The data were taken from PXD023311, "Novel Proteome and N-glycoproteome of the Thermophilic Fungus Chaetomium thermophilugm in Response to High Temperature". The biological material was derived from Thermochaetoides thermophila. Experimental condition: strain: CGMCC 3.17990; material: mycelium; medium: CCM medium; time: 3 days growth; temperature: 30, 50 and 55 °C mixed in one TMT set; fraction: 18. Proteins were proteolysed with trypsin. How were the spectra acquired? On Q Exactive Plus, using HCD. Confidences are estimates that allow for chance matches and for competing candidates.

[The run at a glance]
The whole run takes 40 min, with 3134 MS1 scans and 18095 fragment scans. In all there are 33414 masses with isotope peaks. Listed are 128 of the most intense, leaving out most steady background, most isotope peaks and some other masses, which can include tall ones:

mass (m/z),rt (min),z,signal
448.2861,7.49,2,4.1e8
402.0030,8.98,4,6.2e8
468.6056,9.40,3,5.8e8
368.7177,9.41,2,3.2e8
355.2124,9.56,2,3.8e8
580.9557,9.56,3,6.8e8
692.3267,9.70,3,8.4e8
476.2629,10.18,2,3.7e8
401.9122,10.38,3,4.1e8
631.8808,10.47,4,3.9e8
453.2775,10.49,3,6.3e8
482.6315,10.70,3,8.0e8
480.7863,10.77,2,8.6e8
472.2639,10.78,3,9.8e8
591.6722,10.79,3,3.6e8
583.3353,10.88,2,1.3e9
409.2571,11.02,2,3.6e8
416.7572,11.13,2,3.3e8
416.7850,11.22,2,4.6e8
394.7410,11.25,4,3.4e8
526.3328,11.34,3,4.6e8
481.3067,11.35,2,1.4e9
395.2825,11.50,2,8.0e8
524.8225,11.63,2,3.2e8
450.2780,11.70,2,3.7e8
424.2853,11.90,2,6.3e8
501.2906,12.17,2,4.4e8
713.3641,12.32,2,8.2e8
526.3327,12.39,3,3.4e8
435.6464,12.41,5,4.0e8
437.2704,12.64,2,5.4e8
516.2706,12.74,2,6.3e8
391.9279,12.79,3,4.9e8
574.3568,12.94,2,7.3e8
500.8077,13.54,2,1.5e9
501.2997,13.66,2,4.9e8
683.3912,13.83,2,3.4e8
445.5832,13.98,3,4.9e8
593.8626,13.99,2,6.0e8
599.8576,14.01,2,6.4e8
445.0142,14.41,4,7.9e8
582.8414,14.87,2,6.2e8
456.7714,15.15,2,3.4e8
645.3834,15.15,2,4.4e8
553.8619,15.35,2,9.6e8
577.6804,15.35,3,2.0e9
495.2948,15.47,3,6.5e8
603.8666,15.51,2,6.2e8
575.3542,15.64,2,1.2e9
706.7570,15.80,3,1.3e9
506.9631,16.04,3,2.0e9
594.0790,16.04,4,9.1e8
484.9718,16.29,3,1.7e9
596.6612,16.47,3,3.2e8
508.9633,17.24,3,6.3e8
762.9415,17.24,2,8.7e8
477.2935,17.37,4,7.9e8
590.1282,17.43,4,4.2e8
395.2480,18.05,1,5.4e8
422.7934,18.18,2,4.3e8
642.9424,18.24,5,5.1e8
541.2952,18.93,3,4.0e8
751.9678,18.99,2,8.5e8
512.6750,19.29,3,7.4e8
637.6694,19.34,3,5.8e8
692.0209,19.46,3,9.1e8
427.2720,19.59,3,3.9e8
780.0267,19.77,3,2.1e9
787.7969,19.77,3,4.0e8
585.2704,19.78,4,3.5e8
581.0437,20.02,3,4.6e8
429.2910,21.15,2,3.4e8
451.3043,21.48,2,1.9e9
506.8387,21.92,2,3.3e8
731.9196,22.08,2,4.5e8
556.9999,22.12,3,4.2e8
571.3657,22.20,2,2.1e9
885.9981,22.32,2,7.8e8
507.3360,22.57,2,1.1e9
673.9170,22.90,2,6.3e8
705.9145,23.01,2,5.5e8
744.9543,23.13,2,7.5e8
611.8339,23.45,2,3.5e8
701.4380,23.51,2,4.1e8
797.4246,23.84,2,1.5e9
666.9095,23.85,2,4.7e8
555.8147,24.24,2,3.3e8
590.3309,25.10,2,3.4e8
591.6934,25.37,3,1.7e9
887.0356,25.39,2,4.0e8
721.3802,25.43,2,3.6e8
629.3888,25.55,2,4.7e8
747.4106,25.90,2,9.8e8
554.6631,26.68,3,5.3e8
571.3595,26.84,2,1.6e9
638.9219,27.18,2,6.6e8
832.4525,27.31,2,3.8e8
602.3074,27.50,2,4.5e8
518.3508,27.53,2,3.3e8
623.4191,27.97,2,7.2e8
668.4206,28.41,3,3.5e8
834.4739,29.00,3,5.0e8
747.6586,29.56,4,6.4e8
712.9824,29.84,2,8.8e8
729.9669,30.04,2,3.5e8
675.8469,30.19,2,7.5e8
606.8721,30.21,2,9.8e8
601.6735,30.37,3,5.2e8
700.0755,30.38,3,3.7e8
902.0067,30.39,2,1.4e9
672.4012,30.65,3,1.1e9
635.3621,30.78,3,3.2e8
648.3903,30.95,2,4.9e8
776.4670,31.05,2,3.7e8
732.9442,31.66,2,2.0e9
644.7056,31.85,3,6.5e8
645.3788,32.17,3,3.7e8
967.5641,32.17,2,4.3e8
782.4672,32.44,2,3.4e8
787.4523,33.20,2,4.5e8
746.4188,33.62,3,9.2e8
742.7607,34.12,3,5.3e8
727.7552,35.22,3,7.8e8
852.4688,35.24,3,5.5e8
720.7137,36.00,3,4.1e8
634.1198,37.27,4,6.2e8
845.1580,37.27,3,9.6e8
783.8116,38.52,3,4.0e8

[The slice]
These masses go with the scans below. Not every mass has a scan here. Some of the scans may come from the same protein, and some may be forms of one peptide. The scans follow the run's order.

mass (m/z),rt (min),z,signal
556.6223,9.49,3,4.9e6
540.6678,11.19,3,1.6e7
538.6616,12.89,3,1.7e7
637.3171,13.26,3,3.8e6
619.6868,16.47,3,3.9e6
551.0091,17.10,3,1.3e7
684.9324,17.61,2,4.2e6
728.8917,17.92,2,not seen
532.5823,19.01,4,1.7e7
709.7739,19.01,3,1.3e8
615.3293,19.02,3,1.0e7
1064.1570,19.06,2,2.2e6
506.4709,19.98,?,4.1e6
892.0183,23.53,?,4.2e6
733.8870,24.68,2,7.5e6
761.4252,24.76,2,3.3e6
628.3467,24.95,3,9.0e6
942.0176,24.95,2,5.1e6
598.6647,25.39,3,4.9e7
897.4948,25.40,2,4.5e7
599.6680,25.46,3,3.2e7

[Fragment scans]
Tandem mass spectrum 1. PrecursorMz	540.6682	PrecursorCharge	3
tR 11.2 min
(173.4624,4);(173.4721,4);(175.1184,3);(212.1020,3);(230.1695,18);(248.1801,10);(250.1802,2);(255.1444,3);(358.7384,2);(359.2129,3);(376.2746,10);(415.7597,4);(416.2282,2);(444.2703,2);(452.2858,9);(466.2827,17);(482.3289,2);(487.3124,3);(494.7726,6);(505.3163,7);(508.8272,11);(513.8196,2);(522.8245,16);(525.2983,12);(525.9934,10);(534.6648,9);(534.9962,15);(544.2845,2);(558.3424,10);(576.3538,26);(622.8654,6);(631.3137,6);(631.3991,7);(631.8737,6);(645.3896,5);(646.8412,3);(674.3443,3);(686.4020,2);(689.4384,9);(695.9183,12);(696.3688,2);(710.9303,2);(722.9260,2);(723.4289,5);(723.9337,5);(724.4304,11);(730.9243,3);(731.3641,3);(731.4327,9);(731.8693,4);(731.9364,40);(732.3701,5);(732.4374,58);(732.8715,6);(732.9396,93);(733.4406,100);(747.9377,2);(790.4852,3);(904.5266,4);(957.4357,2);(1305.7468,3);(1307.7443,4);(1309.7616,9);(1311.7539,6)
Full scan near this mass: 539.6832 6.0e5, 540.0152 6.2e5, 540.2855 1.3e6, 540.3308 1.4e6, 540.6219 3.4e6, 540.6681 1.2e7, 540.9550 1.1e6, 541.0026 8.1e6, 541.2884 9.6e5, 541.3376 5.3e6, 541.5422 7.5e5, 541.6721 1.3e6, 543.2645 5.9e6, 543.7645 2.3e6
Call: [TMT6plex]-EK[TMT6plex]NTIAEK[TMT6plex]
ID confidence: 99%
Other contenders: none found
Source protein: Eukaryotic translation initiation factor 3 subunit A (TIF32, G0SHB1, Chaetomium thermophilum)
Assigned peaks:
* 576.3538 = y3
* 230.1695 = whole tag
* 466.2827 = b4++
* 522.8245 = b5++
* 534.9962 = precursor-NH3+++
* 558.3424 = b6++
* 376.2746 = y1
* 534.6648 = precursor-H2O+++
* 689.4384 = y4
* 631.3991 = y7++
* 505.3163 = y2
* 622.8654 = b7++
* 415.7597 = b3++
* 904.5266 = y6
* 790.4852 = y5
* 359.2129 = b1
* 513.8196 = b5-H2O++
* 358.7384 = b2++

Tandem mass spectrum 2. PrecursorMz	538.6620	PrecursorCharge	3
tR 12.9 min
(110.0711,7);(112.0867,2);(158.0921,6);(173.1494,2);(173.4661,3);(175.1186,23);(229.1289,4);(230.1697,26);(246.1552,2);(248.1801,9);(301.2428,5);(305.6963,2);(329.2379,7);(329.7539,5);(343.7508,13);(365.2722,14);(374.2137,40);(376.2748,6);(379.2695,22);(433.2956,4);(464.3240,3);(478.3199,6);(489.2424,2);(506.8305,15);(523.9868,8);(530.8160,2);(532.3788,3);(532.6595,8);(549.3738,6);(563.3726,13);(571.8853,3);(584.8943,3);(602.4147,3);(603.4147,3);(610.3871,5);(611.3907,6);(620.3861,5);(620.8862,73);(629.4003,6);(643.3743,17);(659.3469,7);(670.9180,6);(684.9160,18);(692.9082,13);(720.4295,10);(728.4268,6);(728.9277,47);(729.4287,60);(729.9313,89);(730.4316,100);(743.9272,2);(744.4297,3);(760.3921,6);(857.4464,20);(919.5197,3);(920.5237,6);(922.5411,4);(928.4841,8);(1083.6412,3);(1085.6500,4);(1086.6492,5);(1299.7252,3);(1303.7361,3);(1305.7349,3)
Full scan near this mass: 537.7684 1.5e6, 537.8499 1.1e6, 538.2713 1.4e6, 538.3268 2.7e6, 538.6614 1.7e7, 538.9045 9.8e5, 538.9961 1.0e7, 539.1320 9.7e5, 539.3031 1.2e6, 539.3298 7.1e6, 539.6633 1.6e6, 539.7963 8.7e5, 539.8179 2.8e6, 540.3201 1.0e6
Call: [TMT6plex]-VK[TMT6plex]APTGLDQAR
ID confidence: 99%
Other contenders: none found
Source protein: Fatty acid synthase subunit beta (CTHT_0037750, G0S867, Chaetomium thermophilum)
Assigned peaks:
* 620.8862 = b8++
* 374.2137 = y3
* 230.1697 = whole tag
* 175.1186 = y1
* 379.2695 = b3++
* 857.4464 = y8
* 684.9160 = b9++
* 643.3743 = y10++
* 506.8305 = b6++
* 563.3726 = b7++
* 343.7508 = b2++
* 720.4295 = b10++
* 532.6595 = precursor-H2O+++
* 928.4841 = y9
* 659.3469 = y6
* 329.2379 = b1
* 158.0921 = y1-NH3
* 478.3199 = b5++
* 760.3921 = y7
* 301.2428 = a1
* 229.1289 = y2-NH3
* 112.0867 = immonium R-NH3
* 246.1552 = y2
* 489.2424 = y4

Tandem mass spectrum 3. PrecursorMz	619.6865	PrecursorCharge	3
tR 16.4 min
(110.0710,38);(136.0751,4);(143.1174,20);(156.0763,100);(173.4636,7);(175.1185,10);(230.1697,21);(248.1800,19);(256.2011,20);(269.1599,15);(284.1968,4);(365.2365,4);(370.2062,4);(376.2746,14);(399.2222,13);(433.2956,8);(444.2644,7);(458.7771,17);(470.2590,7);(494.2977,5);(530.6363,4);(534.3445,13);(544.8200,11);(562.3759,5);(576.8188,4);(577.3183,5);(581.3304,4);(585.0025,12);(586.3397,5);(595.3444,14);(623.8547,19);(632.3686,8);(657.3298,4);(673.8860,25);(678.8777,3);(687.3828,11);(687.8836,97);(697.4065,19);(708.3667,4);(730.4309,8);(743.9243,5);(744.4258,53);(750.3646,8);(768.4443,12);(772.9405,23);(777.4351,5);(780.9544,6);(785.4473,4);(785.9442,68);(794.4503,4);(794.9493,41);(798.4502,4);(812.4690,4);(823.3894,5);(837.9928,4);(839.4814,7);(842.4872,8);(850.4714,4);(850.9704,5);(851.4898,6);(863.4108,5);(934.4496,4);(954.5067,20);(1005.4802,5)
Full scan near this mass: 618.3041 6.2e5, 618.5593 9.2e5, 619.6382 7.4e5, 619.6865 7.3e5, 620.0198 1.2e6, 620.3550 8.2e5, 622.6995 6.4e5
Call: [TMT6plex]-VDK[TMT6plex]DATTGQLTIH
ID confidence: 99%
Other contenders: none found
Source protein: Glutathione reductase (CTHT_0001910, G0RZ70, Chaetomium thermophilum)
Assigned peaks:
* 156.0763 = y1
* 687.8836 = b9++
* 785.9442 = b11-H2O++
* 744.4258 = b10++
* 794.9493 = b11++
* 110.0710 = immonium H
* 230.1697 = whole tag
* 623.8547 = b8++
* 458.7771 = b4++
* 269.1599 = y2
* 595.3444 = b7++
* 544.8200 = b6++
* 842.4872 = b12-H2O++
* 444.2644 = b2
* 851.4898 = b12++
* 494.2977 = b5++
* 586.3397 = b7-H2O++
* 370.2062 = y3
* 678.8777 = b9-H2O++

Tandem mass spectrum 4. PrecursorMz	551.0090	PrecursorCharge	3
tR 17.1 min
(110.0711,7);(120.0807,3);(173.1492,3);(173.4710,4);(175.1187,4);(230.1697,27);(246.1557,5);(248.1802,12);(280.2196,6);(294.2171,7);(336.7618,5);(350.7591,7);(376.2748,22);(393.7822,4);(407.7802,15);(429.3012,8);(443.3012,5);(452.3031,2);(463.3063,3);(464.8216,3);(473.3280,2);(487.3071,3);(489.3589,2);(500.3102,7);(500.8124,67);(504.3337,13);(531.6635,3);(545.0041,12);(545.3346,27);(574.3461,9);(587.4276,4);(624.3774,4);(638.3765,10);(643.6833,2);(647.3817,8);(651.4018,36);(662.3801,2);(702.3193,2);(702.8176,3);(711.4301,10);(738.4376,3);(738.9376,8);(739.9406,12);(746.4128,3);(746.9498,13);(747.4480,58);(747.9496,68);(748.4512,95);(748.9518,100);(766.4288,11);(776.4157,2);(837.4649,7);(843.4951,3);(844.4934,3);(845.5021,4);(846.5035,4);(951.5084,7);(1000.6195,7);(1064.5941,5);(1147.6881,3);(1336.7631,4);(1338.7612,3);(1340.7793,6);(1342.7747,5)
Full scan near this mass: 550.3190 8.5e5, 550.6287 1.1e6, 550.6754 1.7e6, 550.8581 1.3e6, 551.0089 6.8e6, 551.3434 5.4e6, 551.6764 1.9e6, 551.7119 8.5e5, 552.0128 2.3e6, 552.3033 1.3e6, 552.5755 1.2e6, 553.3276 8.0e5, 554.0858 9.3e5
Call: [TMT6plex]-K[TMT6plex]LNADFQK[TMT6plex]
ID confidence: 99%
Other contenders: none found
Source protein: Fatty acid synthase subunit beta (CTHT_0037750, G0S867, Chaetomium thermophilum)
Assigned peaks:
* 500.8124 = b5++
* 651.4018 = y3
* 545.3346 = precursor-NH3+++
* 230.1697 = whole tag
* 376.2748 = y1
* 407.7802 = b3++
* 504.3337 = y2
* 545.0041 = precursor-H2O+++
* 766.4288 = y4
* 638.3765 = b7++
* 574.3461 = b6++
* 837.4649 = y5
* 1000.6195 = b5
* 294.2171 = b1++
* 951.5084 = y6
* 350.7591 = b2++
* 443.3012 = b4++
* 1064.5941 = y7
* 587.4276 = b1
* 120.0807 = immonium F
* 487.3071 = y2-NH3
* 1147.6881 = b6

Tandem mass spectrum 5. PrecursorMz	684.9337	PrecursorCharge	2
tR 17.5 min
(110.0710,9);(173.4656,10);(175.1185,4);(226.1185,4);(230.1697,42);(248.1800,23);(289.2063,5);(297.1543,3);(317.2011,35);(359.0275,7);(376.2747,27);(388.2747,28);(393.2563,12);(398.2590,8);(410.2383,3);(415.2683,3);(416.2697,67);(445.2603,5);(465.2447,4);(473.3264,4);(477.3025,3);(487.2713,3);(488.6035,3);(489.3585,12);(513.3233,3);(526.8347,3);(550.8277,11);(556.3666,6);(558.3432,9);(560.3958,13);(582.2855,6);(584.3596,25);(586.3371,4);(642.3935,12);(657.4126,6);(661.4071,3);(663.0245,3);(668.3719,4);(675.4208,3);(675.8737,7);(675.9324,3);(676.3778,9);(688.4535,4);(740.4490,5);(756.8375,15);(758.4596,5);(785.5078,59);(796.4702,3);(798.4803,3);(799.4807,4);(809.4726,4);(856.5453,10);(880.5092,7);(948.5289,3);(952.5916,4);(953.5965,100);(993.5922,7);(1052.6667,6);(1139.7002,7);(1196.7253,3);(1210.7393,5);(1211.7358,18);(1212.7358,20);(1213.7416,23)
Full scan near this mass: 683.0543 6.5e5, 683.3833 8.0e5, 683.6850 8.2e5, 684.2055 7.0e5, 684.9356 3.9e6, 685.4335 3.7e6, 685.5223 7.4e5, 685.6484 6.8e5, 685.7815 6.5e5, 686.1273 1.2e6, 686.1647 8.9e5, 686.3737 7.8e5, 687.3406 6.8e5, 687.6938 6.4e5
Call: [TMT6plex]-SVPAPQALK[TMT6plex]
ID confidence: 99%
Other contenders: none found
Source protein: KRR1 small subunit processome component (CTHT_0039040, G0S3V7, Chaetomium thermophilum)
Assigned peaks:
* 953.5965 = y7
* 416.2697 = b2
* 785.5078 = y5
* 230.1697 = whole tag
* 317.2011 = b1
* 388.2747 = a2
* 376.2747 = y1
* 584.3596 = b4
* 560.3958 = y3
* 489.3585 = y2
* 393.2563 = y5++
* 856.5453 = y6
* 398.2590 = b2-H2O
* 880.5092 = b7
* 993.5922 = b8
* 1052.6667 = y8
* 556.3666 = a4
* 289.2063 = a1
* 809.4726 = b6
* 688.4535 = y4
* 226.1185 = PQ internal
* 465.2447 = PAPQA internal
* 526.8347 = y8++
* 675.9324 = precursor-H2O++
* 410.2383 = PQAL internal
* 477.3025 = y7++
* 297.1543 = APQ internal
* 513.3233 = b3

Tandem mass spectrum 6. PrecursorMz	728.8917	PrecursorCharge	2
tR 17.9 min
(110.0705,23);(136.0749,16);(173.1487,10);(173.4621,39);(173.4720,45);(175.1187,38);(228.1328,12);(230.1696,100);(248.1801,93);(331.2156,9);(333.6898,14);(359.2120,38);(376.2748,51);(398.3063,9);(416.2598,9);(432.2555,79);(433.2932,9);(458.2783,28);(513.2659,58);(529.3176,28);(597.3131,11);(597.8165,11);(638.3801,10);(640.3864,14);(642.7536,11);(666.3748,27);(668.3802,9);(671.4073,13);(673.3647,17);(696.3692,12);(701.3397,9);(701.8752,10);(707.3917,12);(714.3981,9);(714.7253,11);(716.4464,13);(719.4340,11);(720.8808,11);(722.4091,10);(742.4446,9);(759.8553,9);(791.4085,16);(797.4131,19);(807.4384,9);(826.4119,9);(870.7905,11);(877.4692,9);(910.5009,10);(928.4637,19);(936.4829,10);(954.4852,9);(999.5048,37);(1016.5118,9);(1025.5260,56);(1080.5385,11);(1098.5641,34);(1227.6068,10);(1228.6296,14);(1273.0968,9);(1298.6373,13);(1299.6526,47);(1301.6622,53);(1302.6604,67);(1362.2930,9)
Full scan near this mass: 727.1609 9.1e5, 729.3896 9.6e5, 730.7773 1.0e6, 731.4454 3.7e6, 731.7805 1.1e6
Call: [TMT6plex]-EVAHMLDVSAR
ID confidence: 99%
Other contenders: none found
Source protein: Uncharacterized protein (CTHT_0051550, G0SDF0, Chaetomium thermophilum)
Assigned peaks:
* 230.1696 = whole tag
* 432.2555 = y4
* 513.2659 = b7++
* 1025.5260 = b7
* 359.2120 = b1
* 175.1187 = y1
* 999.5048 = y9
* 1098.5641 = y10
* 529.3176 = b3
* 458.2783 = b2
* 666.3748 = b4
* 110.0705 = immonium H
* 928.4637 = y8
* 797.4131 = b5
* 791.4085 = y7
* 597.8165 = b9-H2O++ iso1
* 597.3131 = b9-H2O++
* 910.5009 = b6
* 638.3801 = a4
* 331.2156 = a1

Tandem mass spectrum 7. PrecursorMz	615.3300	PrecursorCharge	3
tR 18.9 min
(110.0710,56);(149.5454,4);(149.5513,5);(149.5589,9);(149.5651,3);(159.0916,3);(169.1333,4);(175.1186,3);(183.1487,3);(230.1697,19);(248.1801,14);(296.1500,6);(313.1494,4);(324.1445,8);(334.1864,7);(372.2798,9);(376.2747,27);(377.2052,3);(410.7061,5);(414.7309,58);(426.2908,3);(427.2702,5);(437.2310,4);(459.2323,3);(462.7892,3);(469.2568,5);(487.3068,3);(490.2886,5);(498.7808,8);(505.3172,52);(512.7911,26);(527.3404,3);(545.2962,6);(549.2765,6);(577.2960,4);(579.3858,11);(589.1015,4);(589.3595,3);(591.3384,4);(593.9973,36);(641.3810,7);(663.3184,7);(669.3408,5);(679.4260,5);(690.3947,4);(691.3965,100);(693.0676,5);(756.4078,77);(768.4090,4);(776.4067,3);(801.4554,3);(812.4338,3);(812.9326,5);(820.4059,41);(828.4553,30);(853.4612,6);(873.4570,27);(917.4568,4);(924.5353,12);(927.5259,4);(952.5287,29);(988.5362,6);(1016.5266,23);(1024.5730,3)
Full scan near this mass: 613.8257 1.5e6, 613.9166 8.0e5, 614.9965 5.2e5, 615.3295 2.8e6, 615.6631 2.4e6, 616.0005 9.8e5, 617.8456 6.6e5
Call: [TMT6plex]-M[Oxidation]ITNDPVHWEK[TMT6plex]
ID confidence: 99%
Other contenders: none found
Source protein: Fatty acid synthase subunit beta (CTHT_0037750, G0S867, Chaetomium thermophilum)
Assigned peaks:
* 691.3965 = y3
* 756.4078 = b5-CH4SO
* 414.7309 = y4++
* 110.0710 = immonium H
* 505.3172 = y2
* 820.4059 = b5
* 593.9973 = precursor-CH4SO+++
* 828.4553 = y4
* 952.5287 = b7-CH4SO
* 376.2747 = y1
* 512.7911 = y6++
* 1016.5266 = b7
* 230.1697 = whole tag
* 324.1445 = HW internal
* 334.1864 = PVH internal
* 641.3810 = b4-CH4SO
* 988.5362 = a7
* 296.1500 = HW-CO internal
* 853.4612 = b6-CH4SO
* 490.2886 = b2
* 669.3408 = y9-NH3++
* 577.2960 = b8++
* 591.3384 = b3
* 927.5259 = y5
* 917.4568 = b6
* 377.2052 = b1
* 527.3404 = b3-CH4SO
* 159.0916 = immonium W
* 487.3068 = y2-H2O
* 1024.5730 = y6
* 426.2908 = b2-CH4SO

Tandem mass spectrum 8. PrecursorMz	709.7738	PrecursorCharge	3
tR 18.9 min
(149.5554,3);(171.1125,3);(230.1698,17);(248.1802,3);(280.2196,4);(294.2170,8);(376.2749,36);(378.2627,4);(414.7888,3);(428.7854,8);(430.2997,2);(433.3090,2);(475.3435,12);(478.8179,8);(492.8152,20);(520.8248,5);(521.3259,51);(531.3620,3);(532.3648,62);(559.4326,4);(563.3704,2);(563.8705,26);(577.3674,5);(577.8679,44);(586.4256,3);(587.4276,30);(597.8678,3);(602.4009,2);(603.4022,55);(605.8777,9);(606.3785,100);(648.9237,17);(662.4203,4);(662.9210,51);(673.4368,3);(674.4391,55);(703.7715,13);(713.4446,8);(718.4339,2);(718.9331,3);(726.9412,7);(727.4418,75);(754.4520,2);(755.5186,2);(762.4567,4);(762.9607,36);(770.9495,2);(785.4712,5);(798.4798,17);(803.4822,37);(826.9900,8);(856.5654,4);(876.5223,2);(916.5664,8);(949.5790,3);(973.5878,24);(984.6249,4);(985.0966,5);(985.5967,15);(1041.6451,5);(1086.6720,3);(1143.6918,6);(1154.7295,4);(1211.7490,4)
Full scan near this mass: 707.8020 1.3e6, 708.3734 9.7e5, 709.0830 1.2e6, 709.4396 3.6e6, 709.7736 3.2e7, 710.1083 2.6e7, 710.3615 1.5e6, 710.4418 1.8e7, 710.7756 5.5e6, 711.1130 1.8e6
Call: [TMT6plex]-K[TMT6plex]PATQGLGLEAAGVK[TMT6plex]
ID confidence: 99%
Other contenders: none found
Source protein: Glutathione reductase (CTHT_0001910, G0RZ70, Chaetomium thermophilum)
Assigned peaks:
* 606.3785 = b8++
* 727.4418 = b10++
* 532.3648 = y3
* 603.4022 = y4
* 674.4391 = y5
* 662.9210 = b9++
* 521.3259 = b6++
* 577.8679 = b7++
* 803.4822 = y6
* 762.9607 = b11++
* 376.2749 = y1
* 587.4276 = b1
* 973.5878 = y8
* 492.8152 = b5++
* 230.1698 = whole tag
* 798.4798 = b12++
* 703.7715 = precursor-H2O+++
* 475.3435 = y2
* 916.5664 = y7
* 826.9900 = b13++
* 428.7854 = b4++
* 294.2170 = b1++
* 1143.6918 = y10
* 785.4712 = y6-H2O
* 1041.6451 = b6
* 984.6249 = b5
* 378.2627 = b3++
* 856.5654 = b4
* 1211.7490 = b8
* 559.4326 = a1
* 1154.7295 = b7
* 718.9331 = b10-NH3++
* 597.8678 = b8-NH3++
* 171.1125 = GL internal
* 1086.6720 = y9
* 876.5223 = b14++
* 770.9495 = y14++
* 755.5186 = b3
* 754.4520 = b11-NH3++
* 718.4339 = b10-H2O++

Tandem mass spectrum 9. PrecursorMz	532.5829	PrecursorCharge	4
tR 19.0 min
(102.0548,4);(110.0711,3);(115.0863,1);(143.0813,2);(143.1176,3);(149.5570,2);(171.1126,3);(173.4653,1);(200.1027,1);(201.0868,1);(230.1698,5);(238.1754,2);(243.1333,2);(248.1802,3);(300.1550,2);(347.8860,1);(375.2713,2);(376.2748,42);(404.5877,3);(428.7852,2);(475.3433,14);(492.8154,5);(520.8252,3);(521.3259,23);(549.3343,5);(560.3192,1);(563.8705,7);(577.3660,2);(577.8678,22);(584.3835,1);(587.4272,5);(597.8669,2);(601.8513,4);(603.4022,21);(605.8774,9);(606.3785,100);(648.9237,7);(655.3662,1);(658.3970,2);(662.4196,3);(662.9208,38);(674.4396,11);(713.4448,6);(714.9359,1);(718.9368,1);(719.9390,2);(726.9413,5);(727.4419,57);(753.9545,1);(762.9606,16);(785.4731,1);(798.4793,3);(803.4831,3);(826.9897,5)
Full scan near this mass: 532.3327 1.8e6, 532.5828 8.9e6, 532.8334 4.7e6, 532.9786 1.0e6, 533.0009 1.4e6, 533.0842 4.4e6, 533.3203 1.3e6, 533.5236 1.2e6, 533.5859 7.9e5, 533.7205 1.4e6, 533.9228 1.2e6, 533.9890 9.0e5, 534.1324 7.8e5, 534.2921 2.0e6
Same neutral mass as scan 8, at another charge and at about the same time. Recurring here: that scan's b11++, b12++, b13++, y1, y2, y4, y5 and y6.
Call: [TMT6plex]-K[TMT6plex]PATQGLGLEAAGVK[TMT6plex]
ID confidence: 99%
Other contenders: none found
Source protein: Glutathione reductase (CTHT_0001910, G0RZ70, Chaetomium thermophilum)
Assigned peaks:
* 606.3785 = b8++
* 727.4419 = b10++
* 376.2748 = y1
* 662.9208 = b9++
* 521.3259 = b6++
* 577.8678 = b7++
* 603.4022 = y4
* 762.9606 = b11++
* 475.3433 = y2
* 674.4396 = y5
* 230.1698 = whole tag
* 587.4272 = b1
* 826.9897 = b13++
* 492.8154 = b5++
* 102.0548 = immonium E
* 798.4793 = b12++
* 143.1176 = GL-CO internal
* 803.4831 = y6
* 171.1126 = GL internal
* 243.1333 = LE internal
* 300.1550 = GLE internal
* 143.0813 = AA internal
* 238.1754 = y2++
* 597.8669 = b8-NH3++
* 428.7852 = b4++
* 201.0868 = EA internal
* 785.4731 = y6-H2O
* 115.0863 = AA-CO internal
* 753.9545 = b11-H2O++
* 200.1027 = AAG internal

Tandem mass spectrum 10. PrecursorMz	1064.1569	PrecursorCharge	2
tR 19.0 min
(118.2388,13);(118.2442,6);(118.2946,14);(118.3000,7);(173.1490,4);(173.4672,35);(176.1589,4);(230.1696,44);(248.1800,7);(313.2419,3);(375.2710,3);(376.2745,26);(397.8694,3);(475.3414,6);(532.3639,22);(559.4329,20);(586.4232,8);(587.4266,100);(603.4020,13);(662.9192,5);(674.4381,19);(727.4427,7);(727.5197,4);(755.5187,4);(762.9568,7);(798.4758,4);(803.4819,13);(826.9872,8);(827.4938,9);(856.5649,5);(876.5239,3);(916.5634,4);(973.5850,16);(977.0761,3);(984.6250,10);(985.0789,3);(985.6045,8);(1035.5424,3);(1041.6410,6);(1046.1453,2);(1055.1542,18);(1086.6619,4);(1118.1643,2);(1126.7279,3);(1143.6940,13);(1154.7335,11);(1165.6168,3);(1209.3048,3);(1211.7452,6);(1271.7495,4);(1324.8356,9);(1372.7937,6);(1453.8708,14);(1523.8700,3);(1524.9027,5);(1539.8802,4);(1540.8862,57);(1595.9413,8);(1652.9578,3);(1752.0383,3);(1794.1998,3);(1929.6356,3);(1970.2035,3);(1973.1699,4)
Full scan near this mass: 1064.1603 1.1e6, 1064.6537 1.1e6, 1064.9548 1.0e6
Same neutral mass as scan 8, in a different charge state and at about the same time. Shared peaks include that scan's y3, y4, y5, y6, y7, y8, y9 and y10.
Call: [TMT6plex]-K[TMT6plex]PATQGLGLEAAGVK[TMT6plex]
ID confidence: 99%
Other contenders: none found
Source protein: Glutathione reductase (CTHT_0001910, G0RZ70, Chaetomium thermophilum)
Assigned peaks:
* 587.4266 = b1
* 1540.8862 = y14
* 230.1696 = whole tag
* 376.2745 = y1
* 532.3639 = y3
* 559.4329 = a1
* 674.4381 = y5
* 1055.1542 = precursor-H2O++
* 973.5850 = y8
* 1453.8708 = b10
* 603.4020 = y4
* 803.4819 = y6
* 1143.6940 = y10
* 1154.7335 = b7
* 984.6250 = b5
* 827.4938 = b13++ iso1
* 1324.8356 = b9
* 826.9872 = b13++
* 1595.9413 = b12
* 727.4427 = b10++
* 762.9568 = b11++
* 1372.7937 = y12
* 1041.6410 = b6
* 475.3414 = y2
* 1211.7452 = b8
* 856.5649 = b4
* 1524.9027 = b11
* 662.9192 = b9++
* 916.5634 = y7
* 798.4758 = b12++
* 1271.7495 = y11
* 755.5187 = b3
* 1086.6619 = y9
* 727.5197 = a3
* 876.5239 = b14++
* 1752.0383 = b14
* 1652.9578 = b13
* 1523.8700 = y14-NH3
* 1126.7279 = a7

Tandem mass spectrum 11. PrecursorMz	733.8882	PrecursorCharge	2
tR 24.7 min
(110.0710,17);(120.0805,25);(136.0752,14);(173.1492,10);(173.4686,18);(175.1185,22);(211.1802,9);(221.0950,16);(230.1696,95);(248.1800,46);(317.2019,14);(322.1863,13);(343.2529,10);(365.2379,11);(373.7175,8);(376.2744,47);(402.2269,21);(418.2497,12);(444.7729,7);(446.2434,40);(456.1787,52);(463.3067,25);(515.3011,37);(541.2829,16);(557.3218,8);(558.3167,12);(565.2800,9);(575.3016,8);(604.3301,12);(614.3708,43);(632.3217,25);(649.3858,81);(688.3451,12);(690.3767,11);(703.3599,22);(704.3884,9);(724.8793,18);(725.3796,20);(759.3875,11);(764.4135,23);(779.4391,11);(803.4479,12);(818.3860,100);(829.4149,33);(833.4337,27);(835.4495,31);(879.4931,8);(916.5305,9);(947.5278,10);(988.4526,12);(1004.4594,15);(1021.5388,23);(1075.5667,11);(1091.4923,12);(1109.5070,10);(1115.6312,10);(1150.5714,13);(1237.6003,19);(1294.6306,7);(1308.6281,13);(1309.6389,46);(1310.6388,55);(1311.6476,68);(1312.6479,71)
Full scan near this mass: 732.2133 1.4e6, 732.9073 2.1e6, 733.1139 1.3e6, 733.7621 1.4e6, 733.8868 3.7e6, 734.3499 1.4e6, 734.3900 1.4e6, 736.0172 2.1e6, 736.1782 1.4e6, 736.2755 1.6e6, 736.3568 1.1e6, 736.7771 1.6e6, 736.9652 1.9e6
Call: [TMT6plex]-SEWADWSK[TMT6plex]
ID confidence: 99%
Other contenders: none found
Source protein: Uncharacterized protein (CTHT_0018580, G0S2V1, Chaetomium thermophilum)
Assigned peaks:
* 818.3860 = b5
* 230.1696 = whole tag
* 649.3858 = y3
* 376.2744 = y1
* 446.2434 = b2
* 835.4495 = y5
* 463.3067 = y2
* 632.3217 = b3
* 764.4135 = y4
* 703.3599 = b4
* 725.3796 = precursor-NH3++
* 724.8793 = precursor-H2O++
* 1004.4594 = b6
* 317.2019 = b1
* 1150.5714 = y7
* 1091.4923 = b7
* 418.2497 = a2
* 604.3301 = a3

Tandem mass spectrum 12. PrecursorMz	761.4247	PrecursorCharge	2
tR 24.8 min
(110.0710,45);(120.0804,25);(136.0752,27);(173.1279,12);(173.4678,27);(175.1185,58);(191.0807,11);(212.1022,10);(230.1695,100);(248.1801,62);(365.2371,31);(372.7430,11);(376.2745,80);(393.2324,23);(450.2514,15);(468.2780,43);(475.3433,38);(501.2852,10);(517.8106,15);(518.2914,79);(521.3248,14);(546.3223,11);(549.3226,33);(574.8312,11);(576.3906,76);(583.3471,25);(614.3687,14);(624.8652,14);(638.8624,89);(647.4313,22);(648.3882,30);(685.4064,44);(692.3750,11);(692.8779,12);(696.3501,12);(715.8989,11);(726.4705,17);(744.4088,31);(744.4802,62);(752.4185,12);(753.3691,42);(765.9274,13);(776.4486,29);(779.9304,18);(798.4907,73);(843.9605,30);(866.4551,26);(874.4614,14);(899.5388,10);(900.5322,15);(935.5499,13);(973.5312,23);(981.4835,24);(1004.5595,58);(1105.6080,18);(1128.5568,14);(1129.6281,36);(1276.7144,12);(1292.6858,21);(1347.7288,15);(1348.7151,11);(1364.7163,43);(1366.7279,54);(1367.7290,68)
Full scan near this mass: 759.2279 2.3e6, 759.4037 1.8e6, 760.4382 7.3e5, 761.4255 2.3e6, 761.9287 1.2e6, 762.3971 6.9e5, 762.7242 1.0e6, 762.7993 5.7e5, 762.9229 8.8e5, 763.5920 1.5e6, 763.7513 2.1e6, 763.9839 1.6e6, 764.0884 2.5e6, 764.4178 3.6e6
Call: [TMT6plex]-YGVVQLDTLER
ID confidence: 99%
Other contenders: none found
Source protein: Phosphatidate cytidylyltransferase, mitochondrial (CTHT_0036640, G0S7K5, Chaetomium thermophilum)
Assigned peaks:
* 230.1695 = whole tag
* 518.2914 = y4
* 175.1185 = y1
* 1004.5595 = b7
* 1129.6281 = y10
* 549.3226 = b3
* 365.2371 = a1
* 648.3882 = b4
* 776.4486 = b5
* 136.0752 = immonium Y
* 393.2324 = b1
* 973.5312 = y8
* 1105.6080 = b8
* 450.2514 = b2
* 1347.7288 = b10
* 521.3248 = a3
* 874.4614 = y7
* 752.4185 = precursor-H2O++

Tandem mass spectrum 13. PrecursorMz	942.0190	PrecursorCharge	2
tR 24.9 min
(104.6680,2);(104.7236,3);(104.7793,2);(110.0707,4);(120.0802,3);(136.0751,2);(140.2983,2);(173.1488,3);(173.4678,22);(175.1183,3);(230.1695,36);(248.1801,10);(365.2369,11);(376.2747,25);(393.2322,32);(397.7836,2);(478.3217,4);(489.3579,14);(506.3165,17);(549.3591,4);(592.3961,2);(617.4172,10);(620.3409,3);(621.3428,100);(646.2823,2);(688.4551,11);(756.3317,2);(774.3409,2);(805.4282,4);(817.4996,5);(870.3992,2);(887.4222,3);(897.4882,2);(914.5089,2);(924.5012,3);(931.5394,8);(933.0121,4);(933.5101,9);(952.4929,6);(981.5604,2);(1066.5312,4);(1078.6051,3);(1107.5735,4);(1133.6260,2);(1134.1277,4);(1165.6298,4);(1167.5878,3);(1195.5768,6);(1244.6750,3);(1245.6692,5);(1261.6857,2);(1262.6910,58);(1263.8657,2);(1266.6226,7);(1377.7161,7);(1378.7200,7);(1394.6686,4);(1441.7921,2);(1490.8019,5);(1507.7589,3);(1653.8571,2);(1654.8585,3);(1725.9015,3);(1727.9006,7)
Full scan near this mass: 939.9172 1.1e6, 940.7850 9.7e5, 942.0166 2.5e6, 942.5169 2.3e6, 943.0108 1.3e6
Call: [TMT6plex]-YIDPSFNEAQIK[TMT6plex]
ID confidence: 99%
Other contenders: none found
Source protein: Eukaryotic translation initiation factor 3 subunit A (TIF32, G0SHB1, Chaetomium thermophilum)
Assigned peaks:
* 621.3428 = b3
* 1262.6910 = y9
* 230.1695 = whole tag
* 393.2322 = b1
* 376.2747 = y1
* 506.3165 = b2
* 489.3579 = y2
* 365.2369 = a1
* 688.4551 = y4
* 617.4172 = y3
* 933.5101 = precursor-NH3++
* 931.5394 = y6
* 1378.7200 = y10 iso1
* 1266.6226 = b9
* 1377.7161 = y10
* 952.4929 = b6
* 1195.5768 = b8
* 1490.8019 = y11
* 1245.6692 = y9-NH3
* 817.4996 = y5
* 1066.5312 = b7
* 1394.6686 = b10
* 478.3217 = a2
* 1165.6298 = y8
* 933.0121 = precursor-H2O++
* 805.4282 = b5
* 120.0802 = immonium F
* 1078.6051 = y7
* 924.5012 = a6
* 1507.7589 = b11
* 1167.5878 = a8
* 1244.6750 = y9-H2O
* 136.0751 = immonium Y
* 914.5089 = y6-NH3
* 646.2823 = PSFNEA internal

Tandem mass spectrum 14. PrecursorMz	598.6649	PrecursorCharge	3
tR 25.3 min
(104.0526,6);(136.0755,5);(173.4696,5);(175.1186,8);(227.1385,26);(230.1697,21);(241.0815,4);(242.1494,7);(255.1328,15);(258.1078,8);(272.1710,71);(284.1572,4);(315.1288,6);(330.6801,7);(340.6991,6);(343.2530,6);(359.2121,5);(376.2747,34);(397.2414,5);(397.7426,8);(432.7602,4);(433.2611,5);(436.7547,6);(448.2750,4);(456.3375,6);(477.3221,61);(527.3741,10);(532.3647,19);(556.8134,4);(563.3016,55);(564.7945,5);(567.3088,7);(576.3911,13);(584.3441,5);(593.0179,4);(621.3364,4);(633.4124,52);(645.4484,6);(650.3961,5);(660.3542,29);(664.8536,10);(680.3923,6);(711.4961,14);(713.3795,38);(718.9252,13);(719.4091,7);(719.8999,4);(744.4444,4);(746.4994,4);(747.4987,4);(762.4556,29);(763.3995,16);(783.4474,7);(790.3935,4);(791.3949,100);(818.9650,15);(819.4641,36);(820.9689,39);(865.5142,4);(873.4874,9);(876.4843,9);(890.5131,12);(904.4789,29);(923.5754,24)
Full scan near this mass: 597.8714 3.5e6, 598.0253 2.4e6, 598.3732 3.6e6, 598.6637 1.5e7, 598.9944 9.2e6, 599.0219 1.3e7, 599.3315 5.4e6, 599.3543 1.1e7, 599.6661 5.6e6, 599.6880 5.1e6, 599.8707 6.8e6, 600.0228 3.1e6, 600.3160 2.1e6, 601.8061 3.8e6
Call: [TMT6plex]-AFDPMIQEGVTK[TMT6plex]
ID confidence: 99%
Other contenders: none found
Source protein: Glutathione reductase (CTHT_0001910, G0RZ70, Chaetomium thermophilum)
Assigned peaks:
* 791.3949 = b5
* 477.3221 = y2
* 563.3016 = b3
* 633.4124 = y4
* 376.2747 = y1
* 762.4556 = y5
* 904.4789 = b6
* 660.3542 = b4
* 230.1697 = whole tag
* 763.3995 = a5
* 576.3911 = y3
* 890.5131 = y6
* 664.8536 = y10-H2O++
* 876.4843 = a6
* 873.4874 = y6-NH3
* 258.1078 = QE internal
* 242.1494 = IQ internal
* 104.0526 = immonium M
* 315.1288 = QEG internal
* 436.7547 = y6-H2O++
* 448.2750 = b2
* 744.4444 = y5-H2O

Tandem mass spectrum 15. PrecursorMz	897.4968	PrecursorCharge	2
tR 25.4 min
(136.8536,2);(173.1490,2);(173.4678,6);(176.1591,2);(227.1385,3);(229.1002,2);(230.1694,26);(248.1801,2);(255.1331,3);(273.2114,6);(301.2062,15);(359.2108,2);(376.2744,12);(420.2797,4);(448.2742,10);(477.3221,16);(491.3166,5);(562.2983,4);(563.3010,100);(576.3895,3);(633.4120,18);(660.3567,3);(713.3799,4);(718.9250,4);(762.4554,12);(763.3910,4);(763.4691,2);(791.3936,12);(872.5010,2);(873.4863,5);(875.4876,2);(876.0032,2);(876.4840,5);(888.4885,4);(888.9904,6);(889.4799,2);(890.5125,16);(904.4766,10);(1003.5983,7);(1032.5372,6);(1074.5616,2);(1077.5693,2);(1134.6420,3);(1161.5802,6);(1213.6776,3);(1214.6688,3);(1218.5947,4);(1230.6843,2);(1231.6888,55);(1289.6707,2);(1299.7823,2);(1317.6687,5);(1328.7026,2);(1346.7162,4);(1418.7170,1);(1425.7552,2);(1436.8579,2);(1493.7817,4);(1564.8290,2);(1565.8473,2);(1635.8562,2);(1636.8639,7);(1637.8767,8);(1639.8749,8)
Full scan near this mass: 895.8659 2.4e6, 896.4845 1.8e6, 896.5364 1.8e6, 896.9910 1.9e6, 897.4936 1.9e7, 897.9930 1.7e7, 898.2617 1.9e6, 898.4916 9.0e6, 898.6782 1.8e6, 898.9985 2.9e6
The same neutral mass as scan 14, at another charge and at about the same time. Shared peaks include that scan's b5, b6, y1, y2, y3, y4, y5 and y6.
Call: [TMT6plex]-AFDPMIQEGVTK[TMT6plex]
ID confidence: 99%
Other contenders: none found
Source protein: Glutathione reductase (CTHT_0001910, G0RZ70, Chaetomium thermophilum)
Assigned peaks:
* 563.3010 = b3
* 1231.6888 = y9
* 230.1694 = whole tag
* 633.4120 = y4
* 477.3221 = y2
* 890.5125 = y6
* 301.2062 = b1
* 791.3936 = b5
* 376.2744 = y1
* 762.4554 = y5
* 904.4766 = b6
* 448.2742 = b2
* 1003.5983 = y7
* 888.9904 = precursor-NH3++
* 273.2114 = a1
* 1032.5372 = b7
* 1161.5802 = b8
* 876.4840 = a6
* 873.4863 = y6-NH3
* 1317.6687 = b10
* 888.4885 = precursor-H2O++
* 1346.7162 = y10
* 420.2797 = a2
* 1218.5947 = b9
* 1493.7817 = y11
* 576.3895 = y3
* 1134.6420 = y8
* 660.3567 = b4
* 1214.6688 = y9-NH3
* 1213.6776 = y9-H2O
* 229.1002 = PM internal
* 872.5010 = y6-H2O
* 1289.6707 = a10
* 1328.7026 = y10-H2O
* 1418.7170 = b11

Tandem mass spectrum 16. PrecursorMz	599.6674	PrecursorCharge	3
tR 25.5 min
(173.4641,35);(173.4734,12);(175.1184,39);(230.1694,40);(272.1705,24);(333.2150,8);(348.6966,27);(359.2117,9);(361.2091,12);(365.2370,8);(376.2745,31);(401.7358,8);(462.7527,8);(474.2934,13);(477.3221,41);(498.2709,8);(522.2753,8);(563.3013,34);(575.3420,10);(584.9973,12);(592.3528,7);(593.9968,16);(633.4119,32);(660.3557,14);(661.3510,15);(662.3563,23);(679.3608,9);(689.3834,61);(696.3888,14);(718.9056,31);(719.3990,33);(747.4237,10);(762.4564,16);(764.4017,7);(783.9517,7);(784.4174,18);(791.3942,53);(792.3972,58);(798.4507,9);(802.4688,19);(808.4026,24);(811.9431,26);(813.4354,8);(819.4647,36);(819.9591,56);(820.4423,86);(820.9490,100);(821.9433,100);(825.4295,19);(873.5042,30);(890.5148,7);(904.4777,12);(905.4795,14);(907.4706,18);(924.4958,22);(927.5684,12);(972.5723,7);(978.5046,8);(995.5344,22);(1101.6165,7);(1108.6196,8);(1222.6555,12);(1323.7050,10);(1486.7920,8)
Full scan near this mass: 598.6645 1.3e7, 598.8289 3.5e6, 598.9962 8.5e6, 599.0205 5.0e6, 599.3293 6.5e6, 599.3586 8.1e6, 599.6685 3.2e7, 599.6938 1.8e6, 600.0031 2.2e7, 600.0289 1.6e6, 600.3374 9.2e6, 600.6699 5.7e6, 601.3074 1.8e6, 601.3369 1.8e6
Call: [TMT6plex]-AFDPMIQEGVTK[TMT6plex] via the M+3 peak
ID confidence: 99%
Other contenders: none found
Source protein: Glutathione reductase (CTHT_0001910, G0RZ70, Chaetomium thermophilum)
Assigned peaks:
* 792.3972 = b5 iso1
* 791.3942 = b5
* 477.3221 = y2
* 230.1694 = whole tag
* 563.3013 = b3
* 633.4119 = y4
* 376.2745 = y1
* 762.4564 = y5
* 660.3557 = b4
* 905.4795 = b6 iso1
* 904.4777 = b6
* 890.5148 = y6

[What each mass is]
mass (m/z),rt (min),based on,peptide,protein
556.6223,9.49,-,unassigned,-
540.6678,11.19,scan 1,[TMT6plex]-EK[TMT6plex]NTIAEK[TMT6plex],TIF32
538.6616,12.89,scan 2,[TMT6plex]-VK[TMT6plex]APTGLDQAR,Fatty acid synthase subunit beta (G0S867)
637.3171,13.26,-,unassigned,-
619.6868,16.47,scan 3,[TMT6plex]-VDK[TMT6plex]DATTGQLTIH,Glutathione reductase (G0RZ70)
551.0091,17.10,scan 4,[TMT6plex]-K[TMT6plex]LNADFQK[TMT6plex],Fatty acid synthase subunit beta (G0S867)
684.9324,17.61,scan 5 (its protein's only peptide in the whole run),[TMT6plex]-SVPAPQALK[TMT6plex],KRR1 small subunit processome component (G0S3V7) (rests on one peptide)
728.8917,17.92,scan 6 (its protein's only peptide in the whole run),[TMT6plex]-EVAHMLDVSAR,Uncharacterized protein (G0SDF0) (rests on one peptide)
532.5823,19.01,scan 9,[TMT6plex]-K[TMT6plex]PATQGLGLEAAGVK[TMT6plex],Glutathione reductase (G0RZ70)
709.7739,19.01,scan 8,[TMT6plex]-K[TMT6plex]PATQGLGLEAAGVK[TMT6plex],Glutathione reductase (G0RZ70)
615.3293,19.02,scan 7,[TMT6plex]-M[Oxidation]ITNDPVHWEK[TMT6plex],Fatty acid synthase subunit beta (G0S867)
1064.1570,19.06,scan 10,[TMT6plex]-K[TMT6plex]PATQGLGLEAAGVK[TMT6plex],Glutathione reductase (G0RZ70)
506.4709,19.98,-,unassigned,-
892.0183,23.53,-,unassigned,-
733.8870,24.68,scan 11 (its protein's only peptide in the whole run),[TMT6plex]-SEWADWSK[TMT6plex],Uncharacterized protein (G0S2V1) (rests on one peptide)
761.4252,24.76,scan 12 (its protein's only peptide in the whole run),[TMT6plex]-YGVVQLDTLER,"Phosphatidate cytidylyltransferase, mitochondrial (G0S7K5) (rests on one peptide)"
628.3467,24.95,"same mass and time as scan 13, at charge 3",[TMT6plex]-YIDPSFNEAQIK[TMT6plex],TIF32
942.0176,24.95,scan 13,[TMT6plex]-YIDPSFNEAQIK[TMT6plex],TIF32
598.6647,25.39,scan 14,[TMT6plex]-AFDPMIQEGVTK[TMT6plex],Glutathione reductase (G0RZ70)
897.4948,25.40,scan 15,[TMT6plex]-AFDPMIQEGVTK[TMT6plex],Glutathione reductase (G0RZ70)
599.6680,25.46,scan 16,[TMT6plex]-AFDPMIQEGVTK[TMT6plex] via the M+3 peak,Glutathione reductase (G0RZ70)

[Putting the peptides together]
- Scans 1 and 13: 2 peptides of Eukaryotic translation initiation factor 3 subunit A (TIF32, G0SHB1, Chaetomium thermophilum). These scans cover residues 569-580 and 704-711 of its 1086 residues.
- Scans 2, 4 and 7: 3 peptides of Fatty acid synthase subunit beta (CTHT_0037750, G0S867, Chaetomium thermophilum). These scans cover residues 408-418, 493-503 and 906-913 of its 2122 residues.
- Scans 3, 8, 9, 10, 14, 15 and 16: 3 peptides of Glutathione reductase (CTHT_0001910, G0RZ70, Chaetomium thermophilum). These scans cover residues 215-226, 244-256 and 279-293 of its 469 residues.